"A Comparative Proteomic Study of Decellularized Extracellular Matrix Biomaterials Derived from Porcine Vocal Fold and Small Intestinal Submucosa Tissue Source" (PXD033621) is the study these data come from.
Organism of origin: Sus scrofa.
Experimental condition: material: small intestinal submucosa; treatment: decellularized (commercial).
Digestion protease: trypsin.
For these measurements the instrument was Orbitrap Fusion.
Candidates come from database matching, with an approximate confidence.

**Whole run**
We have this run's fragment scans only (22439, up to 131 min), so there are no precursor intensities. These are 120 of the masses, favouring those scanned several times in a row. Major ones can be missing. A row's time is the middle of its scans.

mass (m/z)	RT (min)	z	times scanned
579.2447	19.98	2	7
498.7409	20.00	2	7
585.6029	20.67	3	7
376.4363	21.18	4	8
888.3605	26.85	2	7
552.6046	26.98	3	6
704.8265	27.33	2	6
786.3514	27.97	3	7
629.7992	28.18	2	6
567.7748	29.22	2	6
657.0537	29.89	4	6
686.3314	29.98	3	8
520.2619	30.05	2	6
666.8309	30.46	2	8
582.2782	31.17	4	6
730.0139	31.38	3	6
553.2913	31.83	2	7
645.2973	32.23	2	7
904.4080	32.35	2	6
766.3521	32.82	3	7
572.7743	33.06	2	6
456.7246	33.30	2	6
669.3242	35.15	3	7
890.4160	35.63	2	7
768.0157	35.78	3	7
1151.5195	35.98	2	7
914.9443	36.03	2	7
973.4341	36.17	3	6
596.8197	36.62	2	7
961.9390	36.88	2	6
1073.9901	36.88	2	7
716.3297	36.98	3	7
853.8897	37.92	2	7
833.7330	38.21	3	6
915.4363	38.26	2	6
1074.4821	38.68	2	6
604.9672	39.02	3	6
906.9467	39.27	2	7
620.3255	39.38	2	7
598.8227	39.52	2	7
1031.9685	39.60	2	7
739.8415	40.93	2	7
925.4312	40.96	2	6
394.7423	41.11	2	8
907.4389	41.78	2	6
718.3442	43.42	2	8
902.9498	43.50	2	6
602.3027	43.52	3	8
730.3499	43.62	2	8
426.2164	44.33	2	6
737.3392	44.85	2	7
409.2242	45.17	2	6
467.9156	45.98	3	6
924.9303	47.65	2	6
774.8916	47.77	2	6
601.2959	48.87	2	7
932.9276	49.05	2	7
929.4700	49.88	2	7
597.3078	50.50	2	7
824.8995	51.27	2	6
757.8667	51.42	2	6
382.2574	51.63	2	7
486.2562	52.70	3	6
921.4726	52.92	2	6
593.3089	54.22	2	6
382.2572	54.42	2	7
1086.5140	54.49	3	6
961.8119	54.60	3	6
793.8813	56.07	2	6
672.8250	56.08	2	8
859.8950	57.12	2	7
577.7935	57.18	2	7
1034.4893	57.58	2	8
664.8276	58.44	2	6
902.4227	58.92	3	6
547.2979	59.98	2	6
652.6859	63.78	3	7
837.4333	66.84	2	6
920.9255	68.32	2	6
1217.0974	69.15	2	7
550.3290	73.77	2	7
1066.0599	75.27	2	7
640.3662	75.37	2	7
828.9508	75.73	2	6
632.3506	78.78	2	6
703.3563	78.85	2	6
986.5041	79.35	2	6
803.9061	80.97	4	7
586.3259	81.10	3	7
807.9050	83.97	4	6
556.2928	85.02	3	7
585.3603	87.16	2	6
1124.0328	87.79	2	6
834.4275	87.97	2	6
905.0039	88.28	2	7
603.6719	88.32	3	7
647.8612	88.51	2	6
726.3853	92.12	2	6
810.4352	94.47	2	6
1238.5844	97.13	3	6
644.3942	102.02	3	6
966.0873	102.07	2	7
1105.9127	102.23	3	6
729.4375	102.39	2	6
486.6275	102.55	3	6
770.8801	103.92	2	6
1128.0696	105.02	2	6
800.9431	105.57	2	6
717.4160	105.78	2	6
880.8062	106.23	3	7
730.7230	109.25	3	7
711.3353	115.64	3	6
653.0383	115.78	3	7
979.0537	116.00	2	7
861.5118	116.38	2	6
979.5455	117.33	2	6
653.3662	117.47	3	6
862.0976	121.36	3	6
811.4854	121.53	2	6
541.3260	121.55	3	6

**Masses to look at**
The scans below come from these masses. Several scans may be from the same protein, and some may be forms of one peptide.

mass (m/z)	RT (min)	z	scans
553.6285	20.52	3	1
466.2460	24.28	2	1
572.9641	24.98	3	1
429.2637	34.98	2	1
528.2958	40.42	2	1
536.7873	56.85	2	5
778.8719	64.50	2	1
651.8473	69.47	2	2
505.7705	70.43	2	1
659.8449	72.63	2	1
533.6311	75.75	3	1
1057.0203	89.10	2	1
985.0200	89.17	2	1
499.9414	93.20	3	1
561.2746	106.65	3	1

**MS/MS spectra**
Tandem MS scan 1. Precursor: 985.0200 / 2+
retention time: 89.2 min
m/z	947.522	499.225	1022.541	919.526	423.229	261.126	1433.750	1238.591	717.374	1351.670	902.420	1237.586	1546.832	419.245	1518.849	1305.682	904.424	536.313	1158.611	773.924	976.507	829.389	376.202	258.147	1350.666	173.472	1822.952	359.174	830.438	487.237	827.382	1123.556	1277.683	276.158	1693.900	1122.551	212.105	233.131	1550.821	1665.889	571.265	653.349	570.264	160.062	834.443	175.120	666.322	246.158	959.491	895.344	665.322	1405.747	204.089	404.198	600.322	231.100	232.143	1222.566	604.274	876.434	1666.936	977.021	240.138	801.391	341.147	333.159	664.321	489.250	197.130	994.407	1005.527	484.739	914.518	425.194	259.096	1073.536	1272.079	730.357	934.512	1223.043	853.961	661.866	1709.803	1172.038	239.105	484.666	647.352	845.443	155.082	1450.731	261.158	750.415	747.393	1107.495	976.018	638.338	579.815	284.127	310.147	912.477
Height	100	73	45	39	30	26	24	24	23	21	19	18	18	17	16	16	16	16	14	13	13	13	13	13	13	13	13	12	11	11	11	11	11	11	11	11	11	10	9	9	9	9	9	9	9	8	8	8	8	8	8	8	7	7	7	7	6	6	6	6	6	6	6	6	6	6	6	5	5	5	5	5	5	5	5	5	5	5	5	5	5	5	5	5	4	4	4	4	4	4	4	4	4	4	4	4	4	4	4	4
Peak annotations: 276.158 y2; 423.229 y3; 536.313 y4; 1022.541 y8; 1550.821 y14; 853.961 y15^2; 419.245 b3; 834.443 b8; 947.522 b9; 1158.611 b11; 579.815 b11^2; 1305.682 b12; 653.349 b12^2; 1433.750 b13; 717.374 b13^2; 1546.832 b14; 773.924 b14^2; 1693.900 b15; 1822.952 b16; 258.147 y2-H2O; 647.352 y5-NH3; 1005.527 y8-NH3; 845.443 y15-NH3^2; 919.526 a9; 1405.747 a13; 976.018 p-H2O^2; 976.507 p-NH3^2; 212.105 int. PGG; 359.174 int. PNF; 487.237 int. PNFQ; 600.322 int. PNFQL; 747.393 int. PNFQLF
Likeliest peptide: YVRPGGGFIPNFQLFEK
Probability: 99%
Protein: Glutathione peroxidase (A0A8D1MGB1)

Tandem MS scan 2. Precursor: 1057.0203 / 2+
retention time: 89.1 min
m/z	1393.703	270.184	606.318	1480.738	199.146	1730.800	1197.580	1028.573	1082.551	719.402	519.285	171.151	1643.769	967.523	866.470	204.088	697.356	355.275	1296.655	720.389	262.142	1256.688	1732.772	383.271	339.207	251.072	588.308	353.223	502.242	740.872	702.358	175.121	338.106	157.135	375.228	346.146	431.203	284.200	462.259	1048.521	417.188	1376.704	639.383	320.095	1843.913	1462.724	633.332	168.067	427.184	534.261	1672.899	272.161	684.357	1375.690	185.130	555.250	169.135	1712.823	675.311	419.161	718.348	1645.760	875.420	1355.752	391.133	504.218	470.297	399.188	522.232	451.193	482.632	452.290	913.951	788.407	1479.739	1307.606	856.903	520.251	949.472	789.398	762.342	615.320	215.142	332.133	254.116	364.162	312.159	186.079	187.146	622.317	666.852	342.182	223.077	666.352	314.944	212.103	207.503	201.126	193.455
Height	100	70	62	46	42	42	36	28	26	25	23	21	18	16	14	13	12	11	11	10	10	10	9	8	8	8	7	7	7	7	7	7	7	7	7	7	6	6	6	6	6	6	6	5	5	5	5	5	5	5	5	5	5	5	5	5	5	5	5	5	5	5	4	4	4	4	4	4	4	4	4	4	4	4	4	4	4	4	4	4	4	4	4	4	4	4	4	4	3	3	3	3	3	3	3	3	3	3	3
Peak annotations: 262.142 y2; 375.228 y3; 462.259 y4; 519.285 y5; 606.318 y6; 719.402 y7; 866.470 y8; 967.523 y9; 1082.551 y10; 1197.580 y11; 1296.655 y12; 1393.703 y13; 697.356 y13^2; 1480.738 y14; 740.872 y14^2; 1643.769 y15; 1730.800 y16; 199.146 b2; 270.184 b3; 383.271 b4; 633.332 b6; 588.308 y6-H2O; 1375.690 y13-H2O; 1462.724 y14-H2O; 856.903 y16-H2O^2; 452.290 b5-H2O; 615.320 b6-H2O; 702.358 b7-H2O; 171.151 a2; 355.275 a4; 1048.521 p-NH3^2; 157.135 int. AL-CO; 185.130 int. AL; 201.126 int. LS; 223.077 int. SM(+31.99)-CO; 251.072 int. SM(+31.99); 272.161 int. ALS; 284.200 int. VAL; 312.159 int. PVD; 320.095 int. SM(+31.99)S-H2O; 338.106 int. SM(+31.99)S; 451.193 int. LSM(+31.99)S; 675.311 int. PVDDTF; 1376.704 y13-H2O 13C
Likeliest peptide: VVALSM(+31.99)SPVDDTFISGSLDK
Probability: 90%
Protein: WD repeat-containing protein 82 (WDR82, A0A8D1GK14)

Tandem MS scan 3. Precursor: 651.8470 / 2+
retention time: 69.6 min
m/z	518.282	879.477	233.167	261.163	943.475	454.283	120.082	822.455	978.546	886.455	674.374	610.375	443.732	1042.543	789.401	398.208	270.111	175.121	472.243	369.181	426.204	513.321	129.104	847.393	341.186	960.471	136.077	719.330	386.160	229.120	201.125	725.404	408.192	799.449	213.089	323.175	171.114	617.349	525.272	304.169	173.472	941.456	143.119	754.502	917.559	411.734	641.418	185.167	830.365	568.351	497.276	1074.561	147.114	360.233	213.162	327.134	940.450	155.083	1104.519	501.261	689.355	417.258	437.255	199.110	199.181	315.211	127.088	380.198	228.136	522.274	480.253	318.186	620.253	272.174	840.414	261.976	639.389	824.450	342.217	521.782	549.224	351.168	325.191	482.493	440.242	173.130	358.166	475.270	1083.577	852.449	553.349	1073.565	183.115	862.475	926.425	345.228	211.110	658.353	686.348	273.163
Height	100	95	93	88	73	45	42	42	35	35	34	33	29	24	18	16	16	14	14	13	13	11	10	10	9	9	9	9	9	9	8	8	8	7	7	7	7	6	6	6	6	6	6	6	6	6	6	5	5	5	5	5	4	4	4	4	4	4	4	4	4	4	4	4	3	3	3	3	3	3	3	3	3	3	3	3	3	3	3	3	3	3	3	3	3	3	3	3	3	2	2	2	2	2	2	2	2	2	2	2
Peak annotations: 175.121 y1; 518.282 y4; 617.349 y5; 674.374 y6; 789.401 y7; 886.455 y8; 443.732 y8^2; 943.475 y9; 472.243 y9^2; 1042.543 y10; 521.782 y10^2; 261.163 b2; 360.233 b3; 417.258 b4; 454.283 y4-CH4SO; 501.261 y4-NH3; 553.349 y5-CH4SO; 610.375 y6-CH4SO; 725.404 y7-CH4SO; 822.455 y8-CH4SO; 411.734 y8-CH4SO^2; 879.477 y9-CH4SO; 440.242 y9-CH4SO^2; 978.546 y10-CH4SO; 342.217 b3-H2O; 233.167 a2; 127.088 int. GP-CO; 155.083 int. GP; 185.167 int. LV-CO; 213.089 int. PD; 213.162 int. LV; 270.111 int. GPD; 327.134 int. GPDG; 369.181 int. VGPD; 120.082 imm F
Likeliest peptide: FLVGPDGVPVM(+15.99)R
Probability: 99%
Protein: Glutathione peroxidase (A0A8D1MGB1)

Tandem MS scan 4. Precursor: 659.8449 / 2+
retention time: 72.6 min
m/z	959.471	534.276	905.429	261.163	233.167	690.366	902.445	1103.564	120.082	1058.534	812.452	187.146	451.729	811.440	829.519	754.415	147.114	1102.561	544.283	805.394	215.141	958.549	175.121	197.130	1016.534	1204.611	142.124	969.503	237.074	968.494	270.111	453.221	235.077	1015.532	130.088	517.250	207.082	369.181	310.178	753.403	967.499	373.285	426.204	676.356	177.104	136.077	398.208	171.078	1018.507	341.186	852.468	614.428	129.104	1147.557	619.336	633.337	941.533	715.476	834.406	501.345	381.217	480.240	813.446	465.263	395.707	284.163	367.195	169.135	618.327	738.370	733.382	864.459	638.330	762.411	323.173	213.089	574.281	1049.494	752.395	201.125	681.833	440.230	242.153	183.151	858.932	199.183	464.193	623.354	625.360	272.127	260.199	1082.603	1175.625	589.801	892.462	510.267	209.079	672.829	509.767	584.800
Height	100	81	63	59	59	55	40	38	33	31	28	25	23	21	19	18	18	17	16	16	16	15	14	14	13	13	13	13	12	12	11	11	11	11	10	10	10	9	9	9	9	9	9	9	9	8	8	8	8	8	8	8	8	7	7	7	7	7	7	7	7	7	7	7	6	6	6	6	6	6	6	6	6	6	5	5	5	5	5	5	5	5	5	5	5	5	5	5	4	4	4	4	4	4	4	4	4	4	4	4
Compared with scan 3, this peptide measures about 16.00 Da heavier. Shared peaks include that scan's b2 and y1. Shifted by that mass: that scan's y4 to 534.276, y5 to 633.337, y6 to 690.366, y7 to 805.394, y8 to 902.445.
Peak annotations: 175.121 y1; 534.276 y4; 633.337 y5; 690.366 y6; 805.394 y7; 902.445 y8; 451.729 y8^2; 959.471 y9; 480.240 y9^2; 1058.534 y10; 261.163 b2; 517.250 y4-NH3; 233.167 a2; 270.111 int. GPD; 272.127 int. DGV; 369.181 int. VGPD; 120.082 imm F
Likeliest peptide: FLVGPDGVP(+15.99)VM(+15.99)R
Probability: 75%
Runners-up: another sequence or form - 25%
Protein: Glutathione peroxidase (A0A8D1MGB1), if the peptide is right

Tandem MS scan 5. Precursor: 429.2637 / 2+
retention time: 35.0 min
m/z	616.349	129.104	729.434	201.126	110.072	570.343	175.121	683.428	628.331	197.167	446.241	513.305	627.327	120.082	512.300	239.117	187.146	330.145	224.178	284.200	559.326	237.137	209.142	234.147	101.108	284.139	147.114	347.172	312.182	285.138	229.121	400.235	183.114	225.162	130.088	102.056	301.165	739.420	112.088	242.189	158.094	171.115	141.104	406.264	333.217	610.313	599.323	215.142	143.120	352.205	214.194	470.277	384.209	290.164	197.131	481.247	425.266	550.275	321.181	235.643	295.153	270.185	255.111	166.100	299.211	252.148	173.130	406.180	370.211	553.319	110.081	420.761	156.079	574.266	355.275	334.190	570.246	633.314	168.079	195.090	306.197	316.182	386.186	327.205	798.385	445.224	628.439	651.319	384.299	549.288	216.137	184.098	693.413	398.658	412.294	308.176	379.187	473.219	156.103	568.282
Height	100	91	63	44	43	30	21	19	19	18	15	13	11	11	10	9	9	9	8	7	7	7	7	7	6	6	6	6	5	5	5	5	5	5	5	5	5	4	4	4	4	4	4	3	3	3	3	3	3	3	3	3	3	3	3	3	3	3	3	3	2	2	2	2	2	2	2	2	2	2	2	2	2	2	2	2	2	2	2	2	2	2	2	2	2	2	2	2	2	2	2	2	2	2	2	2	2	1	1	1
Peak annotations: 175.121 y1; 347.172 y3; 446.241 y4; 559.326 y5; 616.349 y6; 729.434 y7; 242.189 b2; 299.211 b3; 412.294 b4; 158.094 y1-NH3; 330.145 y3-NH3; 599.323 y6-NH3; 224.178 b2-H2O; 225.162 b2-NH3; 101.108 a1; 214.194 a2; 384.299 a4; 270.185 int. GLV; 284.200 int. LGL; 327.205 int. GLVG; 112.088 imm R-NH3
Likeliest peptide: KLGLVGS(+27.99)R
Probability: 90%
Protein: Albumin (ALB, P08835)

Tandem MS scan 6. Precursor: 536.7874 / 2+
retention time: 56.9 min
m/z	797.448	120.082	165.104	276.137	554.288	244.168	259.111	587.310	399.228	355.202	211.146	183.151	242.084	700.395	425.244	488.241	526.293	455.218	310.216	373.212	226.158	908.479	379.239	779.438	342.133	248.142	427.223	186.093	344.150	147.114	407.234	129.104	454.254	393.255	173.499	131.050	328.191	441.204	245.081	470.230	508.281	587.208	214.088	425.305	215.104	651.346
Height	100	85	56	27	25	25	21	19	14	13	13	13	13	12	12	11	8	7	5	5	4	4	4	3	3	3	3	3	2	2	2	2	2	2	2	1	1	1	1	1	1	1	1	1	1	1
Peak annotations: 147.114 y1; 244.168 y2; 373.212 y3; 488.241 y4; 587.310 y5; 700.395 y6; 797.448 y7; 399.228 y7^2; 276.137 b2; 129.104 y1-H2O; 226.158 y2-H2O; 355.202 y3-H2O; 470.230 y4-H2O; 779.438 y7-H2O; 908.479 y8-NH3; 454.254 y8-H2O^2; 259.111 b2-NH3; 248.142 a2; 183.151 int. PL-CO; 211.146 int. PL; 215.104 int. VD; 245.081 int. DE; 310.216 int. PLV; 328.191 int. LVD; 342.133 int. DEP; 344.150 int. VDE; 425.244 int. PLVD; 441.204 int. VDEP; 554.288 int. PLVDE; 651.346 int. PLVDEP; 120.082 imm F
Likeliest peptide: FQPLVDEPK
Probability: 99%
Protein: Albumin (ALB, P08835)

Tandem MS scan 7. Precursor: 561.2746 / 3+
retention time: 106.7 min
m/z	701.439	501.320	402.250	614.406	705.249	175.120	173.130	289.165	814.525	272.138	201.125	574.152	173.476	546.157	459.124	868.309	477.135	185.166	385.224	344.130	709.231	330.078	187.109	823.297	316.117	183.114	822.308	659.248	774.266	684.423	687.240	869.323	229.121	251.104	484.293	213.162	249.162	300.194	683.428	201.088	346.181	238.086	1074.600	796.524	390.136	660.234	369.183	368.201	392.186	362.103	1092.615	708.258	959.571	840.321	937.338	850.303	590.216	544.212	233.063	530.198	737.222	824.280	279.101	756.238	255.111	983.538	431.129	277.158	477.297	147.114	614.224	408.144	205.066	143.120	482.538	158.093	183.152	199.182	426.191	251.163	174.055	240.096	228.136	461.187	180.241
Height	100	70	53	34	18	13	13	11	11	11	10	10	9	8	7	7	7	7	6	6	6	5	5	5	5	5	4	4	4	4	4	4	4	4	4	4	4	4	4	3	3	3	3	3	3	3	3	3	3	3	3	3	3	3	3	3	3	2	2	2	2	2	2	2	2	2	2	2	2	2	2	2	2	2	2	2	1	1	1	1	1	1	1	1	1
Peak annotations: 175.120 y1; 289.165 y2; 402.250 y3; 501.320 y4; 251.163 y4^2; 614.406 y5; 701.439 y6; 814.525 y7; 1092.615 y9; 229.121 b2; 390.136 b3; 590.216 b5; 705.249 b6; 868.309 b7; 158.093 y1-NH3; 272.138 y2-NH3; 385.224 y3-NH3; 484.293 y4-NH3; 683.428 y6-H2O; 959.571 y8-H2O; 1074.600 y9-H2O; 687.240 b6-H2O; 850.303 b7-H2O; 201.125 a2; 840.321 a7; 185.166 int. LV-CO; 201.088 int. AE; 205.066 int. C(+58.01)A-CO; 213.162 int. LV; 228.136 int. LN; 233.063 int. C(+58.01)A; 249.162 int. YL-CO; 251.104 int. DY-CO; 277.158 int. YL; 279.101 int. DY; 300.194 int. SLV; 316.117 int. AED; 362.103 int. C(+58.01)AE; 392.186 int. DYL; 408.144 int. EDY; 477.135 int. C(+58.01)AED
Likeliest peptide: (+27.99)-LSC(+58.01)AEDYLSLVLNR
Probability: 60%
Runners-up: LS(+27.99)C(+58.01)AEDYLSLVLNR - 20%; another sequence or form - 20%
Protein: Albumin (ALB, P08835), if the peptide is right

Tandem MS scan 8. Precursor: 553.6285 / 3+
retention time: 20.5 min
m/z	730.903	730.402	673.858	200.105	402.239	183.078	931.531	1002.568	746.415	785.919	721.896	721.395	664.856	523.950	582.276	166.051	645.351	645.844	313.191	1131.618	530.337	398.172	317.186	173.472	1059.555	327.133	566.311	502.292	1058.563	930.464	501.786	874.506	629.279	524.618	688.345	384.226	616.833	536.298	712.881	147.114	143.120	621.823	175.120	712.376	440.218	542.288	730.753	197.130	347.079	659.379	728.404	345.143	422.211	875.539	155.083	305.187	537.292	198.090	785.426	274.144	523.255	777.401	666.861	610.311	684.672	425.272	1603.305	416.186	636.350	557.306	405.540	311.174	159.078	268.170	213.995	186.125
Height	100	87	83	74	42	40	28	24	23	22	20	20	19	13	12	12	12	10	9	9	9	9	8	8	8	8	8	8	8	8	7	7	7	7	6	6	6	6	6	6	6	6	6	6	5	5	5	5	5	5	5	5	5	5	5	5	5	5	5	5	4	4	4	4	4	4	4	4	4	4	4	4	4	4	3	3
Peak annotations: 147.114 y1; 305.187 y3; 402.239 y4; 530.337 y5; 659.379 y6; 746.415 y7; 874.506 y8; 931.531 y9; 1002.568 y10; 501.786 y10^2; 1131.618 y11; 566.311 y11^2; 616.833 y12^2; 645.351 y13^2; 673.858 y14^2; 730.402 y15^2; 200.105 b2; 313.191 b3; 384.226 y4-H2O; 728.404 y7-H2O; 557.306 y11-H2O^2; 636.350 y13-H2O^2; 664.856 y14-H2O^2; 721.395 y15-H2O^2; 721.896 y15-NH3^2; 785.426 y16-H2O^2; 785.919 y16-NH3^2; 183.078 b2-NH3; 155.083 int. PG; 159.078 int. GT; 186.125 int. GK; 345.143 int. GGTE; 502.292 y10^2 13C; 730.903 y15^2 13C
Likeliest peptide: AQLGGTEAGKSEKPGTK
Probability: 99%
Protein: Heat shock protein beta-1 (HSPB1, Q5S1U1)

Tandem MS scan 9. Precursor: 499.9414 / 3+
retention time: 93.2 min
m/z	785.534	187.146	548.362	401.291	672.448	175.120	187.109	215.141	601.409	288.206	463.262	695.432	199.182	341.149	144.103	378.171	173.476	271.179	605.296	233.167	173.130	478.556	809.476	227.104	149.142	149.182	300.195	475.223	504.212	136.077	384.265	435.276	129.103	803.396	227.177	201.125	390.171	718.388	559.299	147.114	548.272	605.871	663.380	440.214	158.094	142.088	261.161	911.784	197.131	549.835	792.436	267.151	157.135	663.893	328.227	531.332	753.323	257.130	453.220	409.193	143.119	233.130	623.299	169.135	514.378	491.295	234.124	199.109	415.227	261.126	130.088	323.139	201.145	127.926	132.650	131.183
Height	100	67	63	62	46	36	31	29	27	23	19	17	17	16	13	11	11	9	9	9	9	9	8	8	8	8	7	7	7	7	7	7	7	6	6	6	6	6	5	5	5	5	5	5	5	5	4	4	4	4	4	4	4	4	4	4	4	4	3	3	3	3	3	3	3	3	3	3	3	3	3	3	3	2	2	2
Peak annotations: 175.120 y1; 288.206 y2; 401.291 y3; 548.362 y4; 695.432 y5; 809.476 y6; 300.195 b2; 463.262 b3; 803.396 b6; 158.094 y1-NH3; 271.179 y2-NH3; 384.265 y3-NH3; 531.332 y4-NH3; 142.088 b2-NH3^2; 323.139 int. PEN-H2O; 341.149 int. PEN; 390.171 int. YPE; 409.193 int. NFF; 504.212 int. YPEN; 136.077 imm Y
Likeliest peptide: IK(+58.01)YPENFFLLR
Probability: 75%
Runners-up: another sequence or form - 25%
Protein: Serine/threonine-protein phosphatase PP1-beta catalytic subunit (PPP1CB, P61292), if the peptide is right

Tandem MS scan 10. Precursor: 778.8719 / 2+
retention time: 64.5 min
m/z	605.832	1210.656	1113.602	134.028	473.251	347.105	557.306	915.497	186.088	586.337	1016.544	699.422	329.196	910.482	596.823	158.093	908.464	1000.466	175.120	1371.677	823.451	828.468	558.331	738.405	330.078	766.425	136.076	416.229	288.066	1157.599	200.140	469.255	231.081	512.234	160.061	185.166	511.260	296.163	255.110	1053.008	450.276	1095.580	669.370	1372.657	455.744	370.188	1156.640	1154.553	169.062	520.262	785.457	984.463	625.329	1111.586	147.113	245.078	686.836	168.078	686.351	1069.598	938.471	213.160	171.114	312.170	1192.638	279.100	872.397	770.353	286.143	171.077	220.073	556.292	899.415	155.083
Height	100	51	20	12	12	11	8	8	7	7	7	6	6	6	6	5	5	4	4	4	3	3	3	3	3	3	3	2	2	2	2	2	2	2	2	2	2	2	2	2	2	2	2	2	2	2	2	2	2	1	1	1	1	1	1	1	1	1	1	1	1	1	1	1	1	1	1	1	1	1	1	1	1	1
Peak annotations: 175.120 y1; 329.196 y3; 416.229 y4; 473.251 y5; 586.337 y6; 699.422 y7; 828.468 y8; 915.497 y9; 1016.544 y10; 1113.602 y11; 557.306 y11^2; 1210.656 y12; 605.832 y12^2; 1371.677 y13; 186.088 b2; 347.105 b3; 312.170 y3-NH3; 1095.580 y11-H2O; 1192.638 y12-H2O; 596.823 y12-H2O^2; 168.078 b2-H2O; 169.062 b2-NH3; 330.078 b3-NH3; 158.093 a2; 155.083 int. PG; 171.114 int. LG; 286.143 int. PTS; 296.163 int. PPT; 625.329 int. PPTSEL
Likeliest peptide: NAC(+58.01)PPTSELLGSPGR
Probability: 99%
Protein: Glutathione peroxidase (A0A8D1MGB1)

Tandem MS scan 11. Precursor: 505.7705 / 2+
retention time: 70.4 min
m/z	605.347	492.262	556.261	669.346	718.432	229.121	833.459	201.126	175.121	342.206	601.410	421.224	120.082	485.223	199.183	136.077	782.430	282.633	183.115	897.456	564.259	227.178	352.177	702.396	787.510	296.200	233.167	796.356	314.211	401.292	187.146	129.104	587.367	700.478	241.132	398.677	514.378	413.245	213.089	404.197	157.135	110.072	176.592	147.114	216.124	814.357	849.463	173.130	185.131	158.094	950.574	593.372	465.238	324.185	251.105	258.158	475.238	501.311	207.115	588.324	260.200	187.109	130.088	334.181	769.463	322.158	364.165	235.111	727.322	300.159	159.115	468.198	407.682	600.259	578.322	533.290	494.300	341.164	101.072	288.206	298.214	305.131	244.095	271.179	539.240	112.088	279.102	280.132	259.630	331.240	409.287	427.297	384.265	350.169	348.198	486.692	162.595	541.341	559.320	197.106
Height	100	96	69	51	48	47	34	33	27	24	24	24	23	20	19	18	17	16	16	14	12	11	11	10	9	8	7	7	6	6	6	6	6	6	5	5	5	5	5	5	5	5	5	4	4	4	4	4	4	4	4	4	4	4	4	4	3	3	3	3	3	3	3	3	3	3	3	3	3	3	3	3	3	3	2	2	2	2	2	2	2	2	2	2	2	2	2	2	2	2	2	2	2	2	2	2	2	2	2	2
Peak annotations: 175.121 y1; 322.158 y2; 485.223 y3; 556.261 y4; 669.346 y5; 782.430 y6; 897.456 y7; 229.121 b2; 342.206 b3; 158.094 y1-NH3; 258.158 y2-CH4SO; 305.131 y2-NH3; 421.224 y3-CH4SO; 468.198 y3-NH3; 492.262 y4-CH4SO; 605.347 y5-CH4SO; 718.432 y6-CH4SO; 833.459 y7-CH4SO; 201.126 a2; 314.211 a3; 298.214 int. ILA; 348.198 int. LAY; 413.245 int. DILA; 112.088 imm R-NH3; 136.077 imm Y
Likeliest peptide: LDILAYM(+15.99)R
Probability: 99%
Protein: Glutathione peroxidase (A0A8D1MGB1)

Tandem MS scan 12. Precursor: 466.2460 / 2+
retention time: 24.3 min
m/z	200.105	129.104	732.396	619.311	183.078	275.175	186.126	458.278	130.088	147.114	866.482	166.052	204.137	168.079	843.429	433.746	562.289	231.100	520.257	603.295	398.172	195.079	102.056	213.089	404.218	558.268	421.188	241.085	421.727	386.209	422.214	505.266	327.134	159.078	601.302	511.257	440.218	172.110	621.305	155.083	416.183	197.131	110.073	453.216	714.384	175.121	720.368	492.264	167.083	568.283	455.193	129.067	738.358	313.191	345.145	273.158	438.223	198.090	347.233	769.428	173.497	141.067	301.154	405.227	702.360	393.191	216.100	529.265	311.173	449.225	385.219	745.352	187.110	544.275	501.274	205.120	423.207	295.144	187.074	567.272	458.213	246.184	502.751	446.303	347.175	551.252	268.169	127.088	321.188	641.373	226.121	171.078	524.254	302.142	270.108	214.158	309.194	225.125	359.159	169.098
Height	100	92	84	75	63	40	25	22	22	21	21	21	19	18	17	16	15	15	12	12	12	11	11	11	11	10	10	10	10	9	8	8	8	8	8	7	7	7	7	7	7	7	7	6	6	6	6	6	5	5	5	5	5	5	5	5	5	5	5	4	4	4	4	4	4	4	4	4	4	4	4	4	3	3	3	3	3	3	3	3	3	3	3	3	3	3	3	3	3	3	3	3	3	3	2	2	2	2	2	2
Relative to scan 8, the neutral mass is about 727.39 Da lighter. Recurring here: scan 8's b2, b3 and y1. Shifted by that mass: scan 8's y10 to 275.175 (y3 here).
Peak annotations: 147.114 y1; 204.137 y2; 275.175 y3; 404.218 y4; 505.266 y5; 562.289 y6; 619.311 y7; 732.396 y8; 200.105 b2; 313.191 b3; 129.104 y1-H2O; 130.088 y1-NH3; 186.126 y2-H2O; 187.110 y2-NH3; 386.209 y4-H2O; 544.275 y6-H2O; 601.302 y7-H2O; 301.154 y7-H2O^2; 714.384 y8-H2O; 843.429 y9-NH3; 421.727 y9-H2O^2; 422.214 y9-NH3^2; 183.078 b2-NH3; 511.257 b6-NH3; 172.110 a2; 129.067 int. AG; 141.067 int. GT-H2O; 159.078 int. GT; 198.090 int. GGT-H2O; 213.089 int. TE-H2O; 216.100 int. GGT; 231.100 int. TE; 345.145 int. GGTE; 359.159 int. GTEA; 102.056 imm E
Likeliest peptide: AQLGGTEAGK
Probability: 99%
Protein: Heat shock protein beta-1 (HSPB1, Q5S1U1)

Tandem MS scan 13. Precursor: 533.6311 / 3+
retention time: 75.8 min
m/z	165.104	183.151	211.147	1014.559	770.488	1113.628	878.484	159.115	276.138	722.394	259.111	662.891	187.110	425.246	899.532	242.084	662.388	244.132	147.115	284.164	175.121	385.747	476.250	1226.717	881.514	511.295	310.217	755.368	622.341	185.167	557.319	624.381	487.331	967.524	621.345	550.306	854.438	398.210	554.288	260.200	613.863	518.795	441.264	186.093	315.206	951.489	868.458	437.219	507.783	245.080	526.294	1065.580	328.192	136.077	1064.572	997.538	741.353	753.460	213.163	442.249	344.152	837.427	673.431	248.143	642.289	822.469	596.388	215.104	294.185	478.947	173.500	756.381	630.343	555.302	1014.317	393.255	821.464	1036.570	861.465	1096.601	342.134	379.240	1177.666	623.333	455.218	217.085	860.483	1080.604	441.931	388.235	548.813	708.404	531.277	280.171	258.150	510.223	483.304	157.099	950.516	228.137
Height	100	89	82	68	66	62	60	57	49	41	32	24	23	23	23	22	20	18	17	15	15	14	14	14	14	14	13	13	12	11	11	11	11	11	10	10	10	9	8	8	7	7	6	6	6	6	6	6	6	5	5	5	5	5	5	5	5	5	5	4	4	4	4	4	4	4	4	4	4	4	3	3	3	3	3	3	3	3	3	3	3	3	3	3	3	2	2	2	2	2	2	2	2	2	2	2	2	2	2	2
Compared with scan 6, this peptide measures about 526.31 Da heavier. Shared peaks include that scan's b2 and y1. Moved by the same mass: that scan's y2 to 770.488 (y6 here), y3 to 899.532 (y7 here), y4 to 1014.559 (y8 here), y5 to 1113.628 (y9 here), y6 to 1226.717 (y10 here).
Peak annotations: 147.115 y1; 260.200 y2; 487.331 y4; 673.431 y5; 770.488 y6; 385.747 y6^2; 899.532 y7; 1014.559 y8; 507.783 y8^2; 1113.628 y9; 557.319 y9^2; 1226.717 y10; 613.863 y10^2; 662.388 y11^2; 441.931 y11^3; 276.138 b2; 753.460 y6-NH3; 881.514 y7-H2O; 441.264 y7-H2O^2; 997.538 y8-NH3; 1096.601 y9-NH3; 259.111 b2-NH3; 248.143 a2; 310.217 int. PLV; 328.192 int. LVD; 342.134 int. DEP; 344.152 int. VDE; 398.210 int. PK(+58.01)N; 425.246 int. PLVD; 511.295 int. PK(+58.01)NL; 554.288 int. PLVDE; 624.381 int. PK(+58.01)NLI; 662.891 y11^2 13C
Likeliest peptide: FQPLVDEPK(+58.01)NLIK
Probability: 75%
Runners-up: another sequence or form - 25%
Protein: Albumin (ALB, P08835), if the peptide is right

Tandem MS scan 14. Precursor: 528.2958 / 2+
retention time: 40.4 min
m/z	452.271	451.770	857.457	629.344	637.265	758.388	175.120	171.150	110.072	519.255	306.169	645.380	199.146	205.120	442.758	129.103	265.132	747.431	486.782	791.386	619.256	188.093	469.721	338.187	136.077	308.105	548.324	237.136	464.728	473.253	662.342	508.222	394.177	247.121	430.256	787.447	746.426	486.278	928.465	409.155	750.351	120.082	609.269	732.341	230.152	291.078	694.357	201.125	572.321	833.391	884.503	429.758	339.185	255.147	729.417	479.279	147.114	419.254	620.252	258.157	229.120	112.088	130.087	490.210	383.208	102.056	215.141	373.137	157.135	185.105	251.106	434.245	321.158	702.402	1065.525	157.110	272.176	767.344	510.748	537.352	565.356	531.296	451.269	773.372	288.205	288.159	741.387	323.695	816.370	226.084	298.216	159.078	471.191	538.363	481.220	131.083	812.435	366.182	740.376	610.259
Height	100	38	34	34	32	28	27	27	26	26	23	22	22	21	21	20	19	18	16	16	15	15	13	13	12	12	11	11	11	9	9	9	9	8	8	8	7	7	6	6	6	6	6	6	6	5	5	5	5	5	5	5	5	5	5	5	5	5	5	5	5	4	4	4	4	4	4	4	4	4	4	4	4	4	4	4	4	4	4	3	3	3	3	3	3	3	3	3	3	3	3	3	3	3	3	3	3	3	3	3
Peak annotations: 175.120 y1; 272.176 y2; 473.253 y4; 572.321 y5; 629.344 y6; 758.388 y7; 857.457 y8; 199.146 b2; 298.216 b3; 157.110 y1-H2O; 255.147 y2-NH3; 306.169 y6-H2O^2; 740.376 y7-H2O; 171.150 a2; 102.056 imm E; 112.088 imm R-NH3
Likeliest peptide: VVVEGVSNPR
Probability: 99%
Protein: Platelet endothelial cell adhesion molecule (PECAM1, Q95242)

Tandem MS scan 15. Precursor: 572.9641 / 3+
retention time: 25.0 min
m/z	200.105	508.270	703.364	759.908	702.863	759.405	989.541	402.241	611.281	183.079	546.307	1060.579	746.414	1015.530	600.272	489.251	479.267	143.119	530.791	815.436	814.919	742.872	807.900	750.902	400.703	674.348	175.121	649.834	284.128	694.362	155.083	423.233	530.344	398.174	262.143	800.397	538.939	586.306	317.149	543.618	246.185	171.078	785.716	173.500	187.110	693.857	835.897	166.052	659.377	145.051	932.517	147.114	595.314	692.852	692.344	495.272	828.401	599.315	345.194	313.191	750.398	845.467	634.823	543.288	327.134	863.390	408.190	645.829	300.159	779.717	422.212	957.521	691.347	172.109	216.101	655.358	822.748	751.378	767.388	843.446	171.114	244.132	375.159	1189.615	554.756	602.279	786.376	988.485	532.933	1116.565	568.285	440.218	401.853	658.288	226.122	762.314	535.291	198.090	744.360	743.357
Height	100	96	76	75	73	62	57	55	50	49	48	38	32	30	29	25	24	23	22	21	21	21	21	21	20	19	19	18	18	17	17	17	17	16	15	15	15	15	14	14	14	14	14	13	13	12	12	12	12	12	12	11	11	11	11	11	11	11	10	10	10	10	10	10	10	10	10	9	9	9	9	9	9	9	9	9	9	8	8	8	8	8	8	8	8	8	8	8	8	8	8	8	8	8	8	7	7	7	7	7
Compared with scan 8, this peptide measures about 58.01 Da heavier. The peaks in common include scan 8's b2, b3, y1, y4, y5, y6 and y7. Moved by the same mass, divided by the ion's charge: scan 8's y8 to 932.517, y9 to 989.541, y10 to 1060.579, y10^2 to 530.791, y11 to 1189.615.
Peak annotations: 147.114 y1; 402.241 y4; 530.344 y5; 659.377 y6; 746.414 y7; 932.517 y8; 989.541 y9; 495.272 y9^2; 1060.579 y10; 530.791 y10^2; 1189.615 y11; 595.314 y11^2; 645.829 y12^2; 674.348 y13^2; 702.863 y14^2; 759.405 y15^2; 200.105 b2; 313.191 b3; 586.306 y11-H2O^2; 693.857 y14-H2O^2; 750.398 y15-H2O^2; 750.902 y15-NH3^2; 814.919 y16-NH3^2; 183.079 b2-NH3; 767.388 b9-H2O; 649.834 b13-NH3^2; 172.109 a2; 198.090 int. GGT-H2O; 216.101 int. GGT; 694.362 y14-H2O^2 13C; 703.364 y14^2 13C; 759.908 y15^2 13C
Likeliest peptide: AQLGGTEAGK(+58.01)SEKPGTK
Probability: 75%
Runners-up: another sequence or form - 25%
Protein: Heat shock protein beta-1 (HSPB1, Q5S1U1), if the peptide is right

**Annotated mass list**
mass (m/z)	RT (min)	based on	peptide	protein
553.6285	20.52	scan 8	AQLGGTEAGKSEKPGTK	HSPB1
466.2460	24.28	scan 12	AQLGGTEAGK	HSPB1
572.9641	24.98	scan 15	AQLGGTEAGK(+58.01)SEKPGTK (uncertain)	HSPB1, if the peptide is right
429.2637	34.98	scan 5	KLGLVGS(+27.99)R	ALB
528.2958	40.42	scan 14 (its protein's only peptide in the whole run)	VVVEGVSNPR	PECAM1 (rests on one peptide)
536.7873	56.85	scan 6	FQPLVDEPK	ALB
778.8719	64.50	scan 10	NAC(+58.01)PPTSELLGSPGR	Glutathione peroxidase (A0A8D1MGB1)
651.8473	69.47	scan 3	FLVGPDGVPVM(+15.99)R	Glutathione peroxidase (A0A8D1MGB1)
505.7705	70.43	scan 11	LDILAYM(+15.99)R	Glutathione peroxidase (A0A8D1MGB1)
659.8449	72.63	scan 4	FLVGPDGVP(+15.99)VM(+15.99)R (uncertain)	Glutathione peroxidase (A0A8D1MGB1), if the peptide is right
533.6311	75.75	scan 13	FQPLVDEPK(+58.01)NLIK (uncertain)	ALB, if the peptide is right
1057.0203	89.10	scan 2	VVALSM(+31.99)SPVDDTFISGSLDK	WDR82
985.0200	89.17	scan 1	YVRPGGGFIPNFQLFEK	Glutathione peroxidase (A0A8D1MGB1)
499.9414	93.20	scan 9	IK(+58.01)YPENFFLLR (uncertain)	PPP1CB, if the peptide is right
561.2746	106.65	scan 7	(+27.99)-LSC(+58.01)AEDYLSLVLNR (uncertain)	ALB, if the peptide is right

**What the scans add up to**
- Scans 1, 3, 10 and 11: 4 peptides of Glutathione peroxidase (A0A8D1MGB1). These scans cover residues 122-138, 155-169, 187-198 and 210-217 of its 227 residues. Scan 4 may belong here too.
- Scans 5 and 6: 2 peptides of Albumin (ALB, P08835). These scans cover residues 400-408 and 452-459 of its 607 residues. Scans 7 and 13 may belong here too.
- Scans 8 and 12: 2 peptides of Heat shock protein beta-1 (HSPB1, Q5S1U1). These scans cover residues 191-207 of its 207 residues. Scan 15 may belong here too.